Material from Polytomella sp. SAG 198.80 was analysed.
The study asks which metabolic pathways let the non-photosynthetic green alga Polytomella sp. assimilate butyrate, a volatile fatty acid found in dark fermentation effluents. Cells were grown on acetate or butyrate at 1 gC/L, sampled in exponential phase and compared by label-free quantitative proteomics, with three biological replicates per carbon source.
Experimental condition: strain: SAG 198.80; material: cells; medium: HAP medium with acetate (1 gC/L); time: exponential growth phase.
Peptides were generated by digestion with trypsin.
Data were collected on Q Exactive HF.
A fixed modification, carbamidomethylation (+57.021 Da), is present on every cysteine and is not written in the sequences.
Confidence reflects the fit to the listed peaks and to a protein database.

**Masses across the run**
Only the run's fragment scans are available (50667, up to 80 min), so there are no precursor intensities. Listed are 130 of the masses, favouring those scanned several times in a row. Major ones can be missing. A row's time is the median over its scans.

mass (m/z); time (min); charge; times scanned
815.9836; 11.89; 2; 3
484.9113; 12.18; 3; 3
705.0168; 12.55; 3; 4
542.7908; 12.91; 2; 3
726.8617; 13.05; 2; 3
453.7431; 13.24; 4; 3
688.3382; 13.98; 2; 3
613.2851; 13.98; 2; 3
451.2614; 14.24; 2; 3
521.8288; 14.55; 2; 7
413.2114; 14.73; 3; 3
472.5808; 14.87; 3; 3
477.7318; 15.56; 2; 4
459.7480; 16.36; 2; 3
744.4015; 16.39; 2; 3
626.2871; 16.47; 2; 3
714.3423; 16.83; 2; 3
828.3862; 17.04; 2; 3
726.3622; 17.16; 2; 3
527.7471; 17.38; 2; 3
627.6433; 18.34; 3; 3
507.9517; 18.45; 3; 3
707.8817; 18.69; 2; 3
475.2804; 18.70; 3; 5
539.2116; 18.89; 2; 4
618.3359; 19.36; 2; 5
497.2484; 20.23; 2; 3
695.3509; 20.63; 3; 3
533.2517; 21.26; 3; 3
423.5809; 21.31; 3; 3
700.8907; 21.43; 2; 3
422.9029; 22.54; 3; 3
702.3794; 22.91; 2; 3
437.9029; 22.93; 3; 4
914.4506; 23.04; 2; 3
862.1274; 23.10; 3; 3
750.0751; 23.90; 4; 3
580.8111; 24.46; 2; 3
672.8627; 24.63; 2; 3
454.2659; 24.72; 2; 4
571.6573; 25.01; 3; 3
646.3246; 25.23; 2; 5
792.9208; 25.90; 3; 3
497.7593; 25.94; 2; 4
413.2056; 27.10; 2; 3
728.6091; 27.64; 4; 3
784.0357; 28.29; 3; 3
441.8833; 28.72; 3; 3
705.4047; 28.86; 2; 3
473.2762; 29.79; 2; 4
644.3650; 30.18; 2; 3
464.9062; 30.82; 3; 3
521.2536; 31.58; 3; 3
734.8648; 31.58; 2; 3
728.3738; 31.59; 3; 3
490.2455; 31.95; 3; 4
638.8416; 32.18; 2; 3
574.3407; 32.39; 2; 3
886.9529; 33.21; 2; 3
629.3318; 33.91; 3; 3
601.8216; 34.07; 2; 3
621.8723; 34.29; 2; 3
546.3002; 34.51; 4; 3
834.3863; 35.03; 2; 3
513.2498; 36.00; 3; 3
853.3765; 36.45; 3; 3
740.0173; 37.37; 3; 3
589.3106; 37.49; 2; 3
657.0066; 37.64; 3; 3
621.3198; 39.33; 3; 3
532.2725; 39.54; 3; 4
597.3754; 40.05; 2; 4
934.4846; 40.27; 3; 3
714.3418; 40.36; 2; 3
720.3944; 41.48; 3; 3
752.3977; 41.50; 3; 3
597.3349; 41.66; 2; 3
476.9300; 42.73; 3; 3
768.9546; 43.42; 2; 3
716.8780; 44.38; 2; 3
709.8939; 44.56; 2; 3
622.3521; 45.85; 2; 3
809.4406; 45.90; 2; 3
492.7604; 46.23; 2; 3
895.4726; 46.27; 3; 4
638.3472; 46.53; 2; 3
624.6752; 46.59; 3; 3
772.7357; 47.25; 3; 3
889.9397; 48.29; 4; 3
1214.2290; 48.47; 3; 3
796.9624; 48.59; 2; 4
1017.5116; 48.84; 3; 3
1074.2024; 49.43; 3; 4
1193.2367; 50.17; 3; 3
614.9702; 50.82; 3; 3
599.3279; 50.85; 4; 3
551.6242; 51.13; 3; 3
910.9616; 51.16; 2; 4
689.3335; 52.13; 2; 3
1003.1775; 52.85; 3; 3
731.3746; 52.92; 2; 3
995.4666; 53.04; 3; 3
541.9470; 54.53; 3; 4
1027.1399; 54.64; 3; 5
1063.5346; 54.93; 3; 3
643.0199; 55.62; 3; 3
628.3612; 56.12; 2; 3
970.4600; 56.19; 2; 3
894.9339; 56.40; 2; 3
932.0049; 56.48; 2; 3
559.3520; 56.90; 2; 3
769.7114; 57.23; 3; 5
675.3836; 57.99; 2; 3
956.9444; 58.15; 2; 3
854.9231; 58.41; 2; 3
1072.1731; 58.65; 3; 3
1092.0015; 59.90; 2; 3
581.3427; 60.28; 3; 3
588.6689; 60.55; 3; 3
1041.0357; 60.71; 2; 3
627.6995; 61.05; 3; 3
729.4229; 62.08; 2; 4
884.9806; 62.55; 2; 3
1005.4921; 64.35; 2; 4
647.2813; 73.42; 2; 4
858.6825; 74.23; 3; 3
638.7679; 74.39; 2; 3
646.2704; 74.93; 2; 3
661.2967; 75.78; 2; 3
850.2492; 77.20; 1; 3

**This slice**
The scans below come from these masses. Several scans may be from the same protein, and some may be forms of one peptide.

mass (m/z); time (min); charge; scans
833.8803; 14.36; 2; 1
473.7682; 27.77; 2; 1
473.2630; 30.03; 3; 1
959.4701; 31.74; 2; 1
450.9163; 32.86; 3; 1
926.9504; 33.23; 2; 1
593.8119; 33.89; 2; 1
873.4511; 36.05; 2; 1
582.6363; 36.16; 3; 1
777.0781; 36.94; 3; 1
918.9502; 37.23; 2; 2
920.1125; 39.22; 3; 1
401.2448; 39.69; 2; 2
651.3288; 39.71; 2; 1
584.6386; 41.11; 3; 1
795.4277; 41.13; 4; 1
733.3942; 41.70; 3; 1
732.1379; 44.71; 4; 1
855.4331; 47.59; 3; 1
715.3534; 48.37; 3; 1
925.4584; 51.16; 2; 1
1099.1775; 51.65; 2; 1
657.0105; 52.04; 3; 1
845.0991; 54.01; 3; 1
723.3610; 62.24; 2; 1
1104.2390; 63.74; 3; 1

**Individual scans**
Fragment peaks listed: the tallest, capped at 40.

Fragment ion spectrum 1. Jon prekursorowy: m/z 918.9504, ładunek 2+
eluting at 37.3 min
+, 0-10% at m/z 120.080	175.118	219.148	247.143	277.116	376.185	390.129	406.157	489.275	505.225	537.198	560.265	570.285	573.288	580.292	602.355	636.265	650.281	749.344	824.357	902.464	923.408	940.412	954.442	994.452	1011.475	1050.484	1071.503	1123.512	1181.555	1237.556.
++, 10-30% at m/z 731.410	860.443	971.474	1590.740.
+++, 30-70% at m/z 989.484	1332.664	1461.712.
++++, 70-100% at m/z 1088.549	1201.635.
Interpreted peaks: immonium F 120.080, y1 175.118, a2 219.148, b2 247.143, internal-FE 277.116, b3 376.185, internal-EEM 390.129, internal-FEE 406.157, y4 489.275, b4 505.225, internal-FEEM 537.198, y5 602.355, b5 636.265, b6 749.344, y7 860.443, y8-H2O 971.474, y8 989.484, y9 1088.549, y10 1201.635, y11 1332.664, y12 1461.712, y13 1590.740
Likeliest peptide: VFEEMLVEEEIAKDR
Estimated confidence: 99%

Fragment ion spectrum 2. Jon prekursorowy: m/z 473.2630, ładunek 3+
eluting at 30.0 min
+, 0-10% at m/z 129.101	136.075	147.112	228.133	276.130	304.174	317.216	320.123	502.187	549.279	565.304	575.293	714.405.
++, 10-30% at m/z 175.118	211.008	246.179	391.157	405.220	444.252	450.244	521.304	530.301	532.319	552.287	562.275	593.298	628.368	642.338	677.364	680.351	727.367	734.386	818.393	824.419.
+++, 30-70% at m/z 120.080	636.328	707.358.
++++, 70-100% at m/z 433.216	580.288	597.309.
Interpreted peaks: immonium F 120.080, y1 175.118, y4 530.301, b6 642.338, y5 677.364
Likeliest peptide: KEIVGDVFNQLR
Estimated confidence: 65%

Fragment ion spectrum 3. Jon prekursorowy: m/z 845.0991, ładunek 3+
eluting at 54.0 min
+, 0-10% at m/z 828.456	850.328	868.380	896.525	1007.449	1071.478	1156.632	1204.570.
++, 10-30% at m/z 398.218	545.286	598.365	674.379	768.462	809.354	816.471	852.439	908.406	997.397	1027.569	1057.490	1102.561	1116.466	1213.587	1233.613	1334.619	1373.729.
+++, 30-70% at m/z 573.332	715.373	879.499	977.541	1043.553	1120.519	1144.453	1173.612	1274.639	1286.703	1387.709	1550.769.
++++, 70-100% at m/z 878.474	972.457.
Interpreted peaks: y8 852.439, b20-H2O^2 1057.490, y12 1274.639, y13 1387.709, y14 1550.769
Likeliest peptide: ALGVEGDDILYIGDHIYTDAALAK
Estimated confidence: 60%

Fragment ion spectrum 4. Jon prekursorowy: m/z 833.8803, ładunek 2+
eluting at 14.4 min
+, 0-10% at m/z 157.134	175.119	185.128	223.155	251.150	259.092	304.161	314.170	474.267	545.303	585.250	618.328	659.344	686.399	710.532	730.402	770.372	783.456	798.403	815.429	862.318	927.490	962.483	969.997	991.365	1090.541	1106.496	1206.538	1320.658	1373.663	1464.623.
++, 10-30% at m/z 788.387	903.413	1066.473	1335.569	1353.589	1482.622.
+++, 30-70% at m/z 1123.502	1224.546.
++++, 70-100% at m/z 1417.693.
Interpreted peaks: a2 157.134, y1 175.119, b2 185.128, internal-EE 259.092, y2 304.161, b3 314.170, y4 474.267, y5 545.303, y6 659.344, y7-H2O 770.372, y7 788.387, y8 903.413, y9 1066.473, y10 1123.502, y11-H2O 1206.538, y11 1224.546, y12-H2O 1335.569, y12 1353.589, y13-H2O 1464.623, y13 1482.622
Likeliest peptide: ALEETGYDENAAVER
Estimated confidence: 99%

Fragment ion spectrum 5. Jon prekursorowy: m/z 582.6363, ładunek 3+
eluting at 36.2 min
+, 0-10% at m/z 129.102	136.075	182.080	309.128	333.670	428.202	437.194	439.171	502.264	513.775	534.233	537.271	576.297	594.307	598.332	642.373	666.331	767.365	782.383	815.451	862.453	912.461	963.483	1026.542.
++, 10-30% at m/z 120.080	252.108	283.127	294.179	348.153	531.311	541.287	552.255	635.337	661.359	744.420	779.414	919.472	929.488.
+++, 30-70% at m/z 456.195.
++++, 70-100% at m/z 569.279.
Interpreted peaks: immonium F 120.080, y1-H2O 129.102, y10^2 513.775, y5 531.311, y7 744.420, y8 815.451, y9-NH3 912.461, y9 929.488, y10 1026.542
Likeliest peptide: AESTFIAPNANVLGDVK
Estimated confidence: 90%

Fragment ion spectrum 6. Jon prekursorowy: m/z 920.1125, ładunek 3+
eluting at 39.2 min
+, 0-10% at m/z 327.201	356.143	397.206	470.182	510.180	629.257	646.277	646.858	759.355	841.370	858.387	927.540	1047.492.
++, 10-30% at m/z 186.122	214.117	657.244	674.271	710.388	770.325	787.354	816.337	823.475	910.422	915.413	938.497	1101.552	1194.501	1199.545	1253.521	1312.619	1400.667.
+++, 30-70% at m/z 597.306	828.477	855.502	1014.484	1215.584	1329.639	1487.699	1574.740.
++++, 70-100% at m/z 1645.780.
Interpreted peaks: a2 186.122, b2 214.117, b3 327.201, internal-PEE 356.143, internal-PEEN 470.182, y5 597.306, internal-PEENGF 674.271, y6 710.388, y7 823.475, y8 938.497, y9 1101.552, y10 1215.584, y11-NH3 1312.619, y11 1329.639, y12 1400.667, y13 1487.699, y14 1574.740, y15 1645.780
Likeliest peptide: NVLPEENGFIASSANNYDLLGQQHK
Estimated confidence: 99%

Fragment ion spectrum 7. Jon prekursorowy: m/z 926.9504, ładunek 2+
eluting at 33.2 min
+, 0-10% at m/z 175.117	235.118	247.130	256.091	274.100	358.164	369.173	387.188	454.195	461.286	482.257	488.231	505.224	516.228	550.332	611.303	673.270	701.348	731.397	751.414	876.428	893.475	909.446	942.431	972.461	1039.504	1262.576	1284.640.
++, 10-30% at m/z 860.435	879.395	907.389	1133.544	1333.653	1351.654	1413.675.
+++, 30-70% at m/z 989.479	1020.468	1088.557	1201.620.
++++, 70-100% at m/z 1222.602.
Compared with scan 1, this peptide measures about 16.00 Da heavier. The peaks in common include scan 1's b4, y1, y7, y8, y9 and y10.
Interpreted peaks: y1 175.117, b4 505.224, b6-CH4SO 701.348, y6 731.397, y7 860.435, y8-NH3 972.461, y8 989.479, y9 1088.557, y10 1201.620
Likeliest peptide: VFEEM[Oxidation]LVEEEIAKDR
Estimated confidence: 99%

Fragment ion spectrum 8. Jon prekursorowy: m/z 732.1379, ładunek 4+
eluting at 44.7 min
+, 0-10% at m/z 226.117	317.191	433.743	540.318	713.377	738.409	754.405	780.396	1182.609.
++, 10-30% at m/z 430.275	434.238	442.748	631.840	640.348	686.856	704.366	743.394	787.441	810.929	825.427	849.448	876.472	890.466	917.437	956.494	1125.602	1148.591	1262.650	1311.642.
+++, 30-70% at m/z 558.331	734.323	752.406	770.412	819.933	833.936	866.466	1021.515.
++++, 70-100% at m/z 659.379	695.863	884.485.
Interpreted peaks: internal-PQ 226.117, y3 317.191, y4 430.275, y8-H2O^2 433.743, y8-NH3^2 434.238, y8^2 442.748, y5 558.331, b11^2 631.840, y6 659.379, b12-H2O^2 686.856, b12^2 695.863, b13-H2O^2 743.394, b13^2 752.406, y7-NH3 770.412, y7 787.441, b14-NH3^2 825.427, b14^2 833.936, y8-H2O 866.466, y8 884.485, b15^2 890.466, b17^2 1021.515, b10 1125.602, b11 1262.650
Likeliest peptide: ELLEDKNLAVHQLYIFDPQTQLAAR
Estimated confidence: 90%

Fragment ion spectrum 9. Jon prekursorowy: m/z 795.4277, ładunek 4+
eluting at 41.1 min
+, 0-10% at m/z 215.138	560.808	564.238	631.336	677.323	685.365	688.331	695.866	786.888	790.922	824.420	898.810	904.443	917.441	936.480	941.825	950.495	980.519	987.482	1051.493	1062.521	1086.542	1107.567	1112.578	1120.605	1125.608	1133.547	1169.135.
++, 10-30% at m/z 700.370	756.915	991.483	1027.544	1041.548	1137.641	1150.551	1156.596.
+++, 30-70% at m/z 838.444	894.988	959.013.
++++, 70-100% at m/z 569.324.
Relative to scan 8, this peptide measures about 253.16 Da heavier. The peaks in common include scan 8's b10 and b12^2. Shifted by that mass, divided by the ion's charge: scan 8's y8 to 1137.641 (y10 here), y8^2 to 569.324 (y10^2 here).
Interpreted peaks: a2 215.138, y10-NH3^2 560.808, y10^2 569.324, y17^3 685.365, b12^2 695.866, y12^2 700.370, y13^2 756.915, prec-H2O^4 790.922, y14^2 838.444, y15^2 894.988, y23^3 898.810, y24^3 941.825, y16-NH3^2 950.495, y16^2 959.013, y17^2 1027.544, y10-NH3 1120.605, b10 1125.608, y10 1137.641, y20^2 1169.135
Likeliest peptide: ELLEDKNLAVHQLYIFDPQTQLAARPR
Estimated confidence: 90%

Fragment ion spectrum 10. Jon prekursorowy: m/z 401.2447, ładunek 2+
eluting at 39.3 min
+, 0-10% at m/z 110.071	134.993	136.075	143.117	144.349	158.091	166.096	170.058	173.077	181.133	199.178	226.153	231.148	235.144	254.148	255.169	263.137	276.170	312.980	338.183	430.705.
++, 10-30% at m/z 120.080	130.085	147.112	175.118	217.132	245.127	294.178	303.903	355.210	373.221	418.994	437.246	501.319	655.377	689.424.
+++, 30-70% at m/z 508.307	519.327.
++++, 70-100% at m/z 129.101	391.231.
Interpreted peaks: no assignments
Likeliest peptide: unidentified

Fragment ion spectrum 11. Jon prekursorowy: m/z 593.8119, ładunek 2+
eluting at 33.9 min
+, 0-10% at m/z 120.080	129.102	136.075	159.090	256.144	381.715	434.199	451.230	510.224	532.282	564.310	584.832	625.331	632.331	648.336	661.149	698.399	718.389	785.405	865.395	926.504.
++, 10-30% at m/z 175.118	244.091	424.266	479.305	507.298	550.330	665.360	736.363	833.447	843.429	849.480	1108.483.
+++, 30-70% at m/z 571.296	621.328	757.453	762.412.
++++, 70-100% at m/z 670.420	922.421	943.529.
Interpreted peaks: immonium W 159.090, y1 175.118, b2 244.091, y6 670.420, y7 757.453, y8-NH3 926.504, y8 943.529
Likeliest peptide: DQWSPALTLR
Estimated confidence: 90%

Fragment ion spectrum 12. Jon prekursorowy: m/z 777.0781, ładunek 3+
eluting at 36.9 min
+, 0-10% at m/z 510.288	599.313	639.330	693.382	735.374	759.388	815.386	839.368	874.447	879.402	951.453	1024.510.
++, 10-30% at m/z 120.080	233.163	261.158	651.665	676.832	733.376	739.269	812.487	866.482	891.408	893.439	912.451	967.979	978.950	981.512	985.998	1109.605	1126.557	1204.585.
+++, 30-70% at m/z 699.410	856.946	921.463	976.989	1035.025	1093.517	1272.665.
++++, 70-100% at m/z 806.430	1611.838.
Interpreted peaks: immonium F 120.080, a2 233.163, b2 261.158, y4 510.288, b5-H2O 599.313, y5 639.330, y11^2 693.382, y13^2 806.430, y14^2 856.946, y7 866.482, y15-H2O^2 912.451, y15^2 921.463, y16-NH3^2 976.989, y8 981.512, y17^2 1035.025, y9 1109.605, y10 1272.665, y13 1611.838
Likeliest peptide: FLVQETPELYKDKVESYIK
Estimated confidence: 99%

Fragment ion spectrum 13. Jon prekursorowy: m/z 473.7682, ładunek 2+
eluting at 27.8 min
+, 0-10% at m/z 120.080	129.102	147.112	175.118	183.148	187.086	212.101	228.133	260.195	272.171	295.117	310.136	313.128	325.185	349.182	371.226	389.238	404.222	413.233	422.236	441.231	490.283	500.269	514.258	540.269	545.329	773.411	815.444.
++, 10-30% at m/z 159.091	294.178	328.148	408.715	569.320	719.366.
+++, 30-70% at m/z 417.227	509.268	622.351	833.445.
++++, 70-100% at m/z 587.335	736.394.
Interpreted peaks: immonium F 120.080, y1-H2O 129.102, y1 147.112, a2 183.148, internal-PN 212.101, internal-NL 228.133, y2 294.178, b3 325.185, y7-NH3^2 408.715, y7^2 417.227, y3 422.236, y4 509.268, y5 622.351, y6-NH3 719.366, y6 736.394, y7 833.445
Likeliest peptide: LPNLSQFK
Estimated confidence: 99%

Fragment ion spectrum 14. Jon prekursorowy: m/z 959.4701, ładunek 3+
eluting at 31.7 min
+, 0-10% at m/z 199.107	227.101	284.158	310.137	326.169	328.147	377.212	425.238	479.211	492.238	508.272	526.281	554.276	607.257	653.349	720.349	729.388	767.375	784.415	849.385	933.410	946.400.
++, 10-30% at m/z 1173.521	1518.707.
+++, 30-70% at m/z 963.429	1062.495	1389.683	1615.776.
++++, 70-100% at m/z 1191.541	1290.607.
Interpreted peaks: no assignments
Likeliest peptide: no reliable match
Seems to contain ions of: ISTPEVVEVNELDDTTR/2 at m/z 958.97, with y3 377.212, y4 492.238, y6 720.349, y10 1191.541, y12 1389.683, y14 1615.776

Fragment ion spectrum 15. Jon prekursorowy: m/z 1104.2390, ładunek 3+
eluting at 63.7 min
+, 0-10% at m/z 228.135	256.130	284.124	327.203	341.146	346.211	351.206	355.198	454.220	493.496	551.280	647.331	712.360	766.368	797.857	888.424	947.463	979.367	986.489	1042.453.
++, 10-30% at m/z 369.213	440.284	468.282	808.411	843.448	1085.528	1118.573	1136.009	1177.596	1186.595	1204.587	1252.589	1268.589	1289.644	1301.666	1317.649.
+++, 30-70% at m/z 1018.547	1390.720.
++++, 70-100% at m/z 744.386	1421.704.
Interpreted peaks: no assignments
Likeliest peptide: unassigned

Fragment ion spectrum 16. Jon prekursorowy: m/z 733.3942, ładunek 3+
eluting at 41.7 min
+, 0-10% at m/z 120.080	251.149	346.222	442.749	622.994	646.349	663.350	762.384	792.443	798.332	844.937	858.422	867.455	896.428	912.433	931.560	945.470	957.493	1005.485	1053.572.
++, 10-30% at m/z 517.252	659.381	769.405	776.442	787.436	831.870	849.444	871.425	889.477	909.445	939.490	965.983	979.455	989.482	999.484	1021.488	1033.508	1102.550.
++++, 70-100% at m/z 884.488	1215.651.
Compared with scan 8, the neutral mass is about 727.36 Da lighter. Shared peaks include that scan's y6, y7, y8 and y8^2.
Interpreted peaks: immonium F 120.080, y8^2 442.749, y6 659.381, b6 663.350, b7 776.442, y7 787.436, y8-NH3 867.455, y8 884.488, b8 939.490
Likeliest peptide: NLAVHQLYIFDPQTQLAAR
Estimated confidence: 90%

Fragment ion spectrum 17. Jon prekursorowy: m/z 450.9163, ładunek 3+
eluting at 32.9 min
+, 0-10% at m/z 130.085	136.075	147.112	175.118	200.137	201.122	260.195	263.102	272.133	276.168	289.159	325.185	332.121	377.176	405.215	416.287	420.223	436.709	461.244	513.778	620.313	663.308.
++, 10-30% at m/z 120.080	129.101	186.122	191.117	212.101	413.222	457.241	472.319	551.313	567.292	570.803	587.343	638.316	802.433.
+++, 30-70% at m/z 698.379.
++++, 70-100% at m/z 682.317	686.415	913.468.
Against scan 13, the neutral mass is about 404.21 Da heavier. Shared peaks include that scan's b3 and y1. Shifted by that mass: that scan's y2 to 698.379 (y5 here), y4 to 913.468 (y7 here).
Interpreted peaks: immonium F 120.080, y1-H2O 129.101, y1-NH3 130.085, y1 147.112, y4^2 276.168, b3 325.185, y3-H2O 405.215, y10^3 413.222, y7^2 457.241, y8^2 513.778, y4 551.313, y9^2 570.803, y5 698.379, y7 913.468
Likeliest peptide: LPNLSQFKFEK
Estimated confidence: 99%

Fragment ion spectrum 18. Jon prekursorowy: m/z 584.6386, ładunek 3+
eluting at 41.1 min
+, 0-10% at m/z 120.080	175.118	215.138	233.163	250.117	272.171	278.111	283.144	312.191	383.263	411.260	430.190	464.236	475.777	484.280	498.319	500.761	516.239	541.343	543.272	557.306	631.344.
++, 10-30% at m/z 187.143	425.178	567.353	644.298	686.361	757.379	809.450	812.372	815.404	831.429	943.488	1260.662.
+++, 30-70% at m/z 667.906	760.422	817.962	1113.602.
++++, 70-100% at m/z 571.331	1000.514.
Interpreted peaks: immonium F 120.080, y1 175.118, a2 187.143, b2 215.138, internal-NY-CO 250.117, internal-NY 278.111, internal-NYF 425.178, internal-GKED 430.190, y8^2 500.761, y9^2 557.306, y4 571.331, y5 686.361, y6 815.404, y7 943.488, y8 1000.514, y9 1113.602, y10 1260.662
Likeliest peptide: TLNYFIGKEDPLWR
Estimated confidence: 99%

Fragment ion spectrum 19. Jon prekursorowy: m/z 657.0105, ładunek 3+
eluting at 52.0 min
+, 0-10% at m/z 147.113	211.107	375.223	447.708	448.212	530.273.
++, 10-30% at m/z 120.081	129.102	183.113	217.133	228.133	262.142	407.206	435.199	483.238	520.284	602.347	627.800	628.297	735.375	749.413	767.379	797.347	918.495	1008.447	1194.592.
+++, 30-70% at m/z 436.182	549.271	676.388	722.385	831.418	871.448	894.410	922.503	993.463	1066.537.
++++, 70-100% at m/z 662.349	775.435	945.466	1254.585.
Interpreted peaks: immonium F 120.081, y1-H2O 129.102, y1 147.113, b2-NH3 211.107, b2 228.133, y2 262.142, y3 375.223, y5 602.347, y6 749.413, y14^2 871.448, y8 1066.537, y9 1194.592
Likeliest peptide: LNPEAHIQW[Dioxidation]VFNILDK
Estimated confidence: 85%

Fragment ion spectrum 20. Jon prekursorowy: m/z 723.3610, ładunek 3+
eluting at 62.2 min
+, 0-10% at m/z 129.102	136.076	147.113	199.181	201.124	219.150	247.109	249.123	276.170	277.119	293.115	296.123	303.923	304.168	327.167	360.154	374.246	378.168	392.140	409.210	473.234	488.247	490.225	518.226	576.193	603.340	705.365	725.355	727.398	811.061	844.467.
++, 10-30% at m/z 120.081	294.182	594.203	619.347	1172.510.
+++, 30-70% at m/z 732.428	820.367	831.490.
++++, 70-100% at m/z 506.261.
Interpreted peaks: immonium F 120.081, y1-H2O 129.102, y1 147.113, a2 199.181, internal-FE-CO 249.123, y2-H2O 276.170, internal-FE 277.119, y2 294.182, internal-GFV 304.168, internal-PDF 360.154, b3 374.246, y3 409.210, y4-H2O 488.247, y4 506.261, internal-PESGF 518.226, y5 619.347, y6 732.428, b7 820.367, y7 831.490, b11-H2O 1172.510
Likeliest peptide: ILFEDSDPESGFVLLPDFK
Estimated confidence: 99%

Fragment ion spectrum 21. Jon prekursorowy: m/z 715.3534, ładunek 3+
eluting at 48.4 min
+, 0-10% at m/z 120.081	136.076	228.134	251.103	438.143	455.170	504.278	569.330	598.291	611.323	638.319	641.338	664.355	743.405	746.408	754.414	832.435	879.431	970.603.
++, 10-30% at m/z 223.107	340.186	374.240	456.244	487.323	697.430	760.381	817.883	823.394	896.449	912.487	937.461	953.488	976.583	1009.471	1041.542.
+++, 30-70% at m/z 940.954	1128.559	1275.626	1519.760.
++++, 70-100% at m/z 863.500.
Interpreted peaks: immonium F 120.081, immonium Y 136.076, a2 223.107, b2 251.103, y4 504.278, y11^2 638.319, y5 641.338, y6 754.414, y13^2 760.381, y8 912.487, y9 1041.542, y10 1128.559, y11 1275.626, y13 1519.760
Likeliest peptide: SYVFGAPFFSESAIHESLR
Estimated confidence: 99%

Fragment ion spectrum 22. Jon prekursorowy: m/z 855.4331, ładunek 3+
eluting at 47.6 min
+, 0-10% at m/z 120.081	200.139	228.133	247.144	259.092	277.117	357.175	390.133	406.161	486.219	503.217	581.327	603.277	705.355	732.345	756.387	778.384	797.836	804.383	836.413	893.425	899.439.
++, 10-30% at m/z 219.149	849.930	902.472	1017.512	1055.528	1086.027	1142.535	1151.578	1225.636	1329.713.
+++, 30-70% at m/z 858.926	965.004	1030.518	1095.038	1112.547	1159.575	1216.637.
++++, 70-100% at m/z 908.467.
Interpreted peaks: immonium F 120.081, internal-AK 200.139, a2 219.149, b2 247.144, internal-EE 259.092, internal-FE 277.117, y14-H2O^2 849.930, y14^2 858.926, y15-H2O^2 899.439, y7 902.472, y15^2 908.467, y16^2 965.004, y8 1017.512, y17^2 1030.518, y18-H2O^2 1086.027, y18^2 1095.038, y19^2 1159.575, y10 1216.637, y11 1329.713
Likeliest peptide: VFEEMLVEEEIAKDRELLEDK
Estimated confidence: 90%

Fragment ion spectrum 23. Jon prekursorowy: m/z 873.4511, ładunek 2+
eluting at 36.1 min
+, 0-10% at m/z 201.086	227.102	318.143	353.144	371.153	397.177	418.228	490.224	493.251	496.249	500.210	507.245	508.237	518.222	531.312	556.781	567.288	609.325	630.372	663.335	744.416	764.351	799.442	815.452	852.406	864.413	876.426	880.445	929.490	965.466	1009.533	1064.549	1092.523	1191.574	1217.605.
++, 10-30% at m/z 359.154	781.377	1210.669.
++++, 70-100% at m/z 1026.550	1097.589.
Same neutral mass as scan 5, in a different charge state and at about the same time. Shared peaks include scan 5's y5, y7, y8, y9 and y10.
Interpreted peaks: b2 201.086, b4-H2O 371.153, internal-PNAN 397.177, y4 418.228, internal-PNANV 496.249, b5-H2O 518.222, y5 531.312, y6 630.372, y7 744.416, y8 815.452, y9 929.490, y10-NH3 1009.533, y10 1026.550, y11 1097.589, y12 1210.669
Likeliest peptide: AESTFIAPNANVLGDVK
Estimated confidence: 99%

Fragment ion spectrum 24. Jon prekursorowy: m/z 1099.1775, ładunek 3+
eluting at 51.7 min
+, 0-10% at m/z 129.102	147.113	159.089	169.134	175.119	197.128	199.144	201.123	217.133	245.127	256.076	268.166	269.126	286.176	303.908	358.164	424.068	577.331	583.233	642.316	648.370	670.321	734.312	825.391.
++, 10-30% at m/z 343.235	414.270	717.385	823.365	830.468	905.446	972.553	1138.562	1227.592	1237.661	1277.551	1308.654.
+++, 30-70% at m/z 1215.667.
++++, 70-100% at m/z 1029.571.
Interpreted peaks: y1-H2O 129.102, y1 147.113, internal-PV-CO 169.134, internal-PV 197.128, internal-SL 201.123, internal-APV 268.166, internal-GPN 269.126, y3 343.235, y4 414.270, y5 577.331, y6 648.370, y9 972.553, y10 1029.571, y12 1215.667, b13 1277.551
Likeliest peptide: SAGQGMDELGSLMLGN[Deamidated]GGM[Oxidation]QESVGPNLAYAPVK
Estimated confidence: 65%
Other contenders: SAGQGMDELGSLMLGNGGM[Oxidation]QESVGPNLAYAPVK with an M+1 precursor 15%
The 1 Da shift has two readings: isotope or deamidation.

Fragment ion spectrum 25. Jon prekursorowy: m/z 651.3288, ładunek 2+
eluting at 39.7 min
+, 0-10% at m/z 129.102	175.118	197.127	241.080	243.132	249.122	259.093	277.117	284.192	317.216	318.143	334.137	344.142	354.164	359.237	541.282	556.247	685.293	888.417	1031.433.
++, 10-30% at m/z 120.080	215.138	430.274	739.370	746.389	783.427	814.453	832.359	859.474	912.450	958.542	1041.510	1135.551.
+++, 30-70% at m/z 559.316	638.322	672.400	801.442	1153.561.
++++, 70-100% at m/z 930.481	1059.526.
Interpreted peaks: y1 175.118, a2 215.138, internal-EE-H2O 241.080, b2 243.132, internal-EE 259.093, b3-H2O 354.164, y3 359.237, y4 430.274, y5 559.316, y6 672.400, y7-H2O 783.427, y7 801.442, y8 930.481, y9-H2O 1041.510, y9 1059.526
Likeliest peptide: ELEEEIEALAR
Estimated confidence: 99%
Probably co-isolated: DDIVINFVNPR/2 at m/z 651.34, with b3 344.142, y6 746.389, y7 859.474, y8 958.542

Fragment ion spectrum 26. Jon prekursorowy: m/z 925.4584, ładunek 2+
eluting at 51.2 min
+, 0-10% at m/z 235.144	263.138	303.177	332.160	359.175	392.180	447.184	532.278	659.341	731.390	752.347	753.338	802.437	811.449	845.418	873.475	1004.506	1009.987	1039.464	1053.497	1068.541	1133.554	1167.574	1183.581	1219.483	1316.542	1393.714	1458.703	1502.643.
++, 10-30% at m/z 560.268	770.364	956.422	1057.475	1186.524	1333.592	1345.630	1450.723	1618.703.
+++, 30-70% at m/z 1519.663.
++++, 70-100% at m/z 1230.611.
Interpreted peaks: a2 235.144, b2 263.138, y2 303.177, b3 392.180, y6 731.390, y7 802.437, y8 873.475, y9 1004.506, y10 1133.554, y11 1230.611, y12 1345.630, y13 1458.703
Likeliest peptide: YVELDPEMAASLLDQR
Estimated confidence: 99%

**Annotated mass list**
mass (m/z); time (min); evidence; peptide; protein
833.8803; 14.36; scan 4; ALEETGYDENAAVER; E2 ubiquitin-conjugating enzyme (A0A7S0V1Z9)
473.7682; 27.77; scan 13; LPNLSQFK; m7GpppX diphosphatase (A0A7S0YF63)
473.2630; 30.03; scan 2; KEIVGDVFNQLR (uncertain); 5'-nucleotidase (A0A7S0YRY2), if the peptide is right
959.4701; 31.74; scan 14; not assigned; -
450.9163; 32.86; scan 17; LPNLSQFKFEK; m7GpppX diphosphatase (A0A7S0YF63)
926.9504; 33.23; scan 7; VFEEM[Oxidation]LVEEEIAKDR; Gamma carbonic anhydrase (A0A7S0YK00)
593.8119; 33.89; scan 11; DQWSPALTLR; E2 ubiquitin-conjugating enzyme (A0A7S0V1Z9)
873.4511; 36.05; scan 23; AESTFIAPNANVLGDVK; Gamma carbonic anhydrase (A0A7S0YK00)
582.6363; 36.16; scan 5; AESTFIAPNANVLGDVK; Gamma carbonic anhydrase (A0A7S0YK00)
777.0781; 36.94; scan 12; FLVQETPELYKDKVESYIK; m7GpppX diphosphatase (A0A7S0YF63)
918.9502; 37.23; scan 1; VFEEMLVEEEIAKDR; Gamma carbonic anhydrase (A0A7S0YK00)
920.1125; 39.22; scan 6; NVLPEENGFIASSANNYDLLGQQHK; Gamma carbonic anhydrase (A0A7S0YK00)
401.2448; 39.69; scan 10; not assigned; -
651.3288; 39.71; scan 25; ELEEEIEALAR; 5'-nucleotidase (A0A7S0YRY2)
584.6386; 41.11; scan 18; TLNYFIGKEDPLWR; m7GpppX diphosphatase (A0A7S0YF63)
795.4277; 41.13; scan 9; ELLEDKNLAVHQLYIFDPQTQLAARPR; Gamma carbonic anhydrase (A0A7S0YK00)
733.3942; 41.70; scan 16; NLAVHQLYIFDPQTQLAAR; Gamma carbonic anhydrase (A0A7S0YK00)
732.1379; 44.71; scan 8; ELLEDKNLAVHQLYIFDPQTQLAAR; Gamma carbonic anhydrase (A0A7S0YK00)
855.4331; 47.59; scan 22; VFEEMLVEEEIAKDRELLEDK; Gamma carbonic anhydrase (A0A7S0YK00)
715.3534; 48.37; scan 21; SYVFGAPFFSESAIHESLR; Uncharacterized protein (A0A7S0V0K4)
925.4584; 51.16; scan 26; YVELDPEMAASLLDQR; 5'-nucleotidase (A0A7S0YRY2)
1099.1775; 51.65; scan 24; SAGQGMDELGSLMLGN[Deamidated]GGM[Oxidation]QESVGPNLAYAPVK (uncertain); Gamma carbonic anhydrase (A0A7S0YK00), if the peptide is right
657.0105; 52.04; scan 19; LNPEAHIQW[Dioxidation]VFNILDK; m7GpppX diphosphatase (A0A7S0YF63)
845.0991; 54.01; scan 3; ALGVEGDDILYIGDHIYTDAALAK (uncertain); 5'-nucleotidase (A0A7S0YRY2), if the peptide is right
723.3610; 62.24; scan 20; ILFEDSDPESGFVLLPDFK; m7GpppX diphosphatase (A0A7S0YF63)
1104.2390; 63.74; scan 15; not assigned; -

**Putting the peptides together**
- Scans 1, 5, 6, 7, 8, 9, 16, 22 and 23: 7 peptides of Gamma carbonic anhydrase (PPAR00522_LOCUS14646, A0A7S0YK00, Polytomella parva). These scans cover residues 103-119, 238-262 and 268-309 of its 310 residues. Scan 24 may belong here too.
- Scans 4 and 11: 2 peptides of E2 ubiquitin-conjugating enzyme (PPAR00522_LOCUS8571, A0A7S0V1Z9, Polytomella parva). These scans cover residues 93-102 and 173-187 of its 190 residues.
- Scans 12, 13, 17, 18, 19 and 20: 6 peptides of m7GpppX diphosphatase (PPAR00522_LOCUS9338, A0A7S0YF63, Polytomella parva). These scans cover residues 15-25, 118-152, 159-177 and 287-300 of its 310 residues.
- Scans 25 and 26: 2 peptides of 5'-nucleotidase (PPAR00522_LOCUS22705, A0A7S0YRY2, Polytomella parva). These scans cover residues 372-387 and 514-524 of its 714 residues. Scans 2 and 3 may belong here too.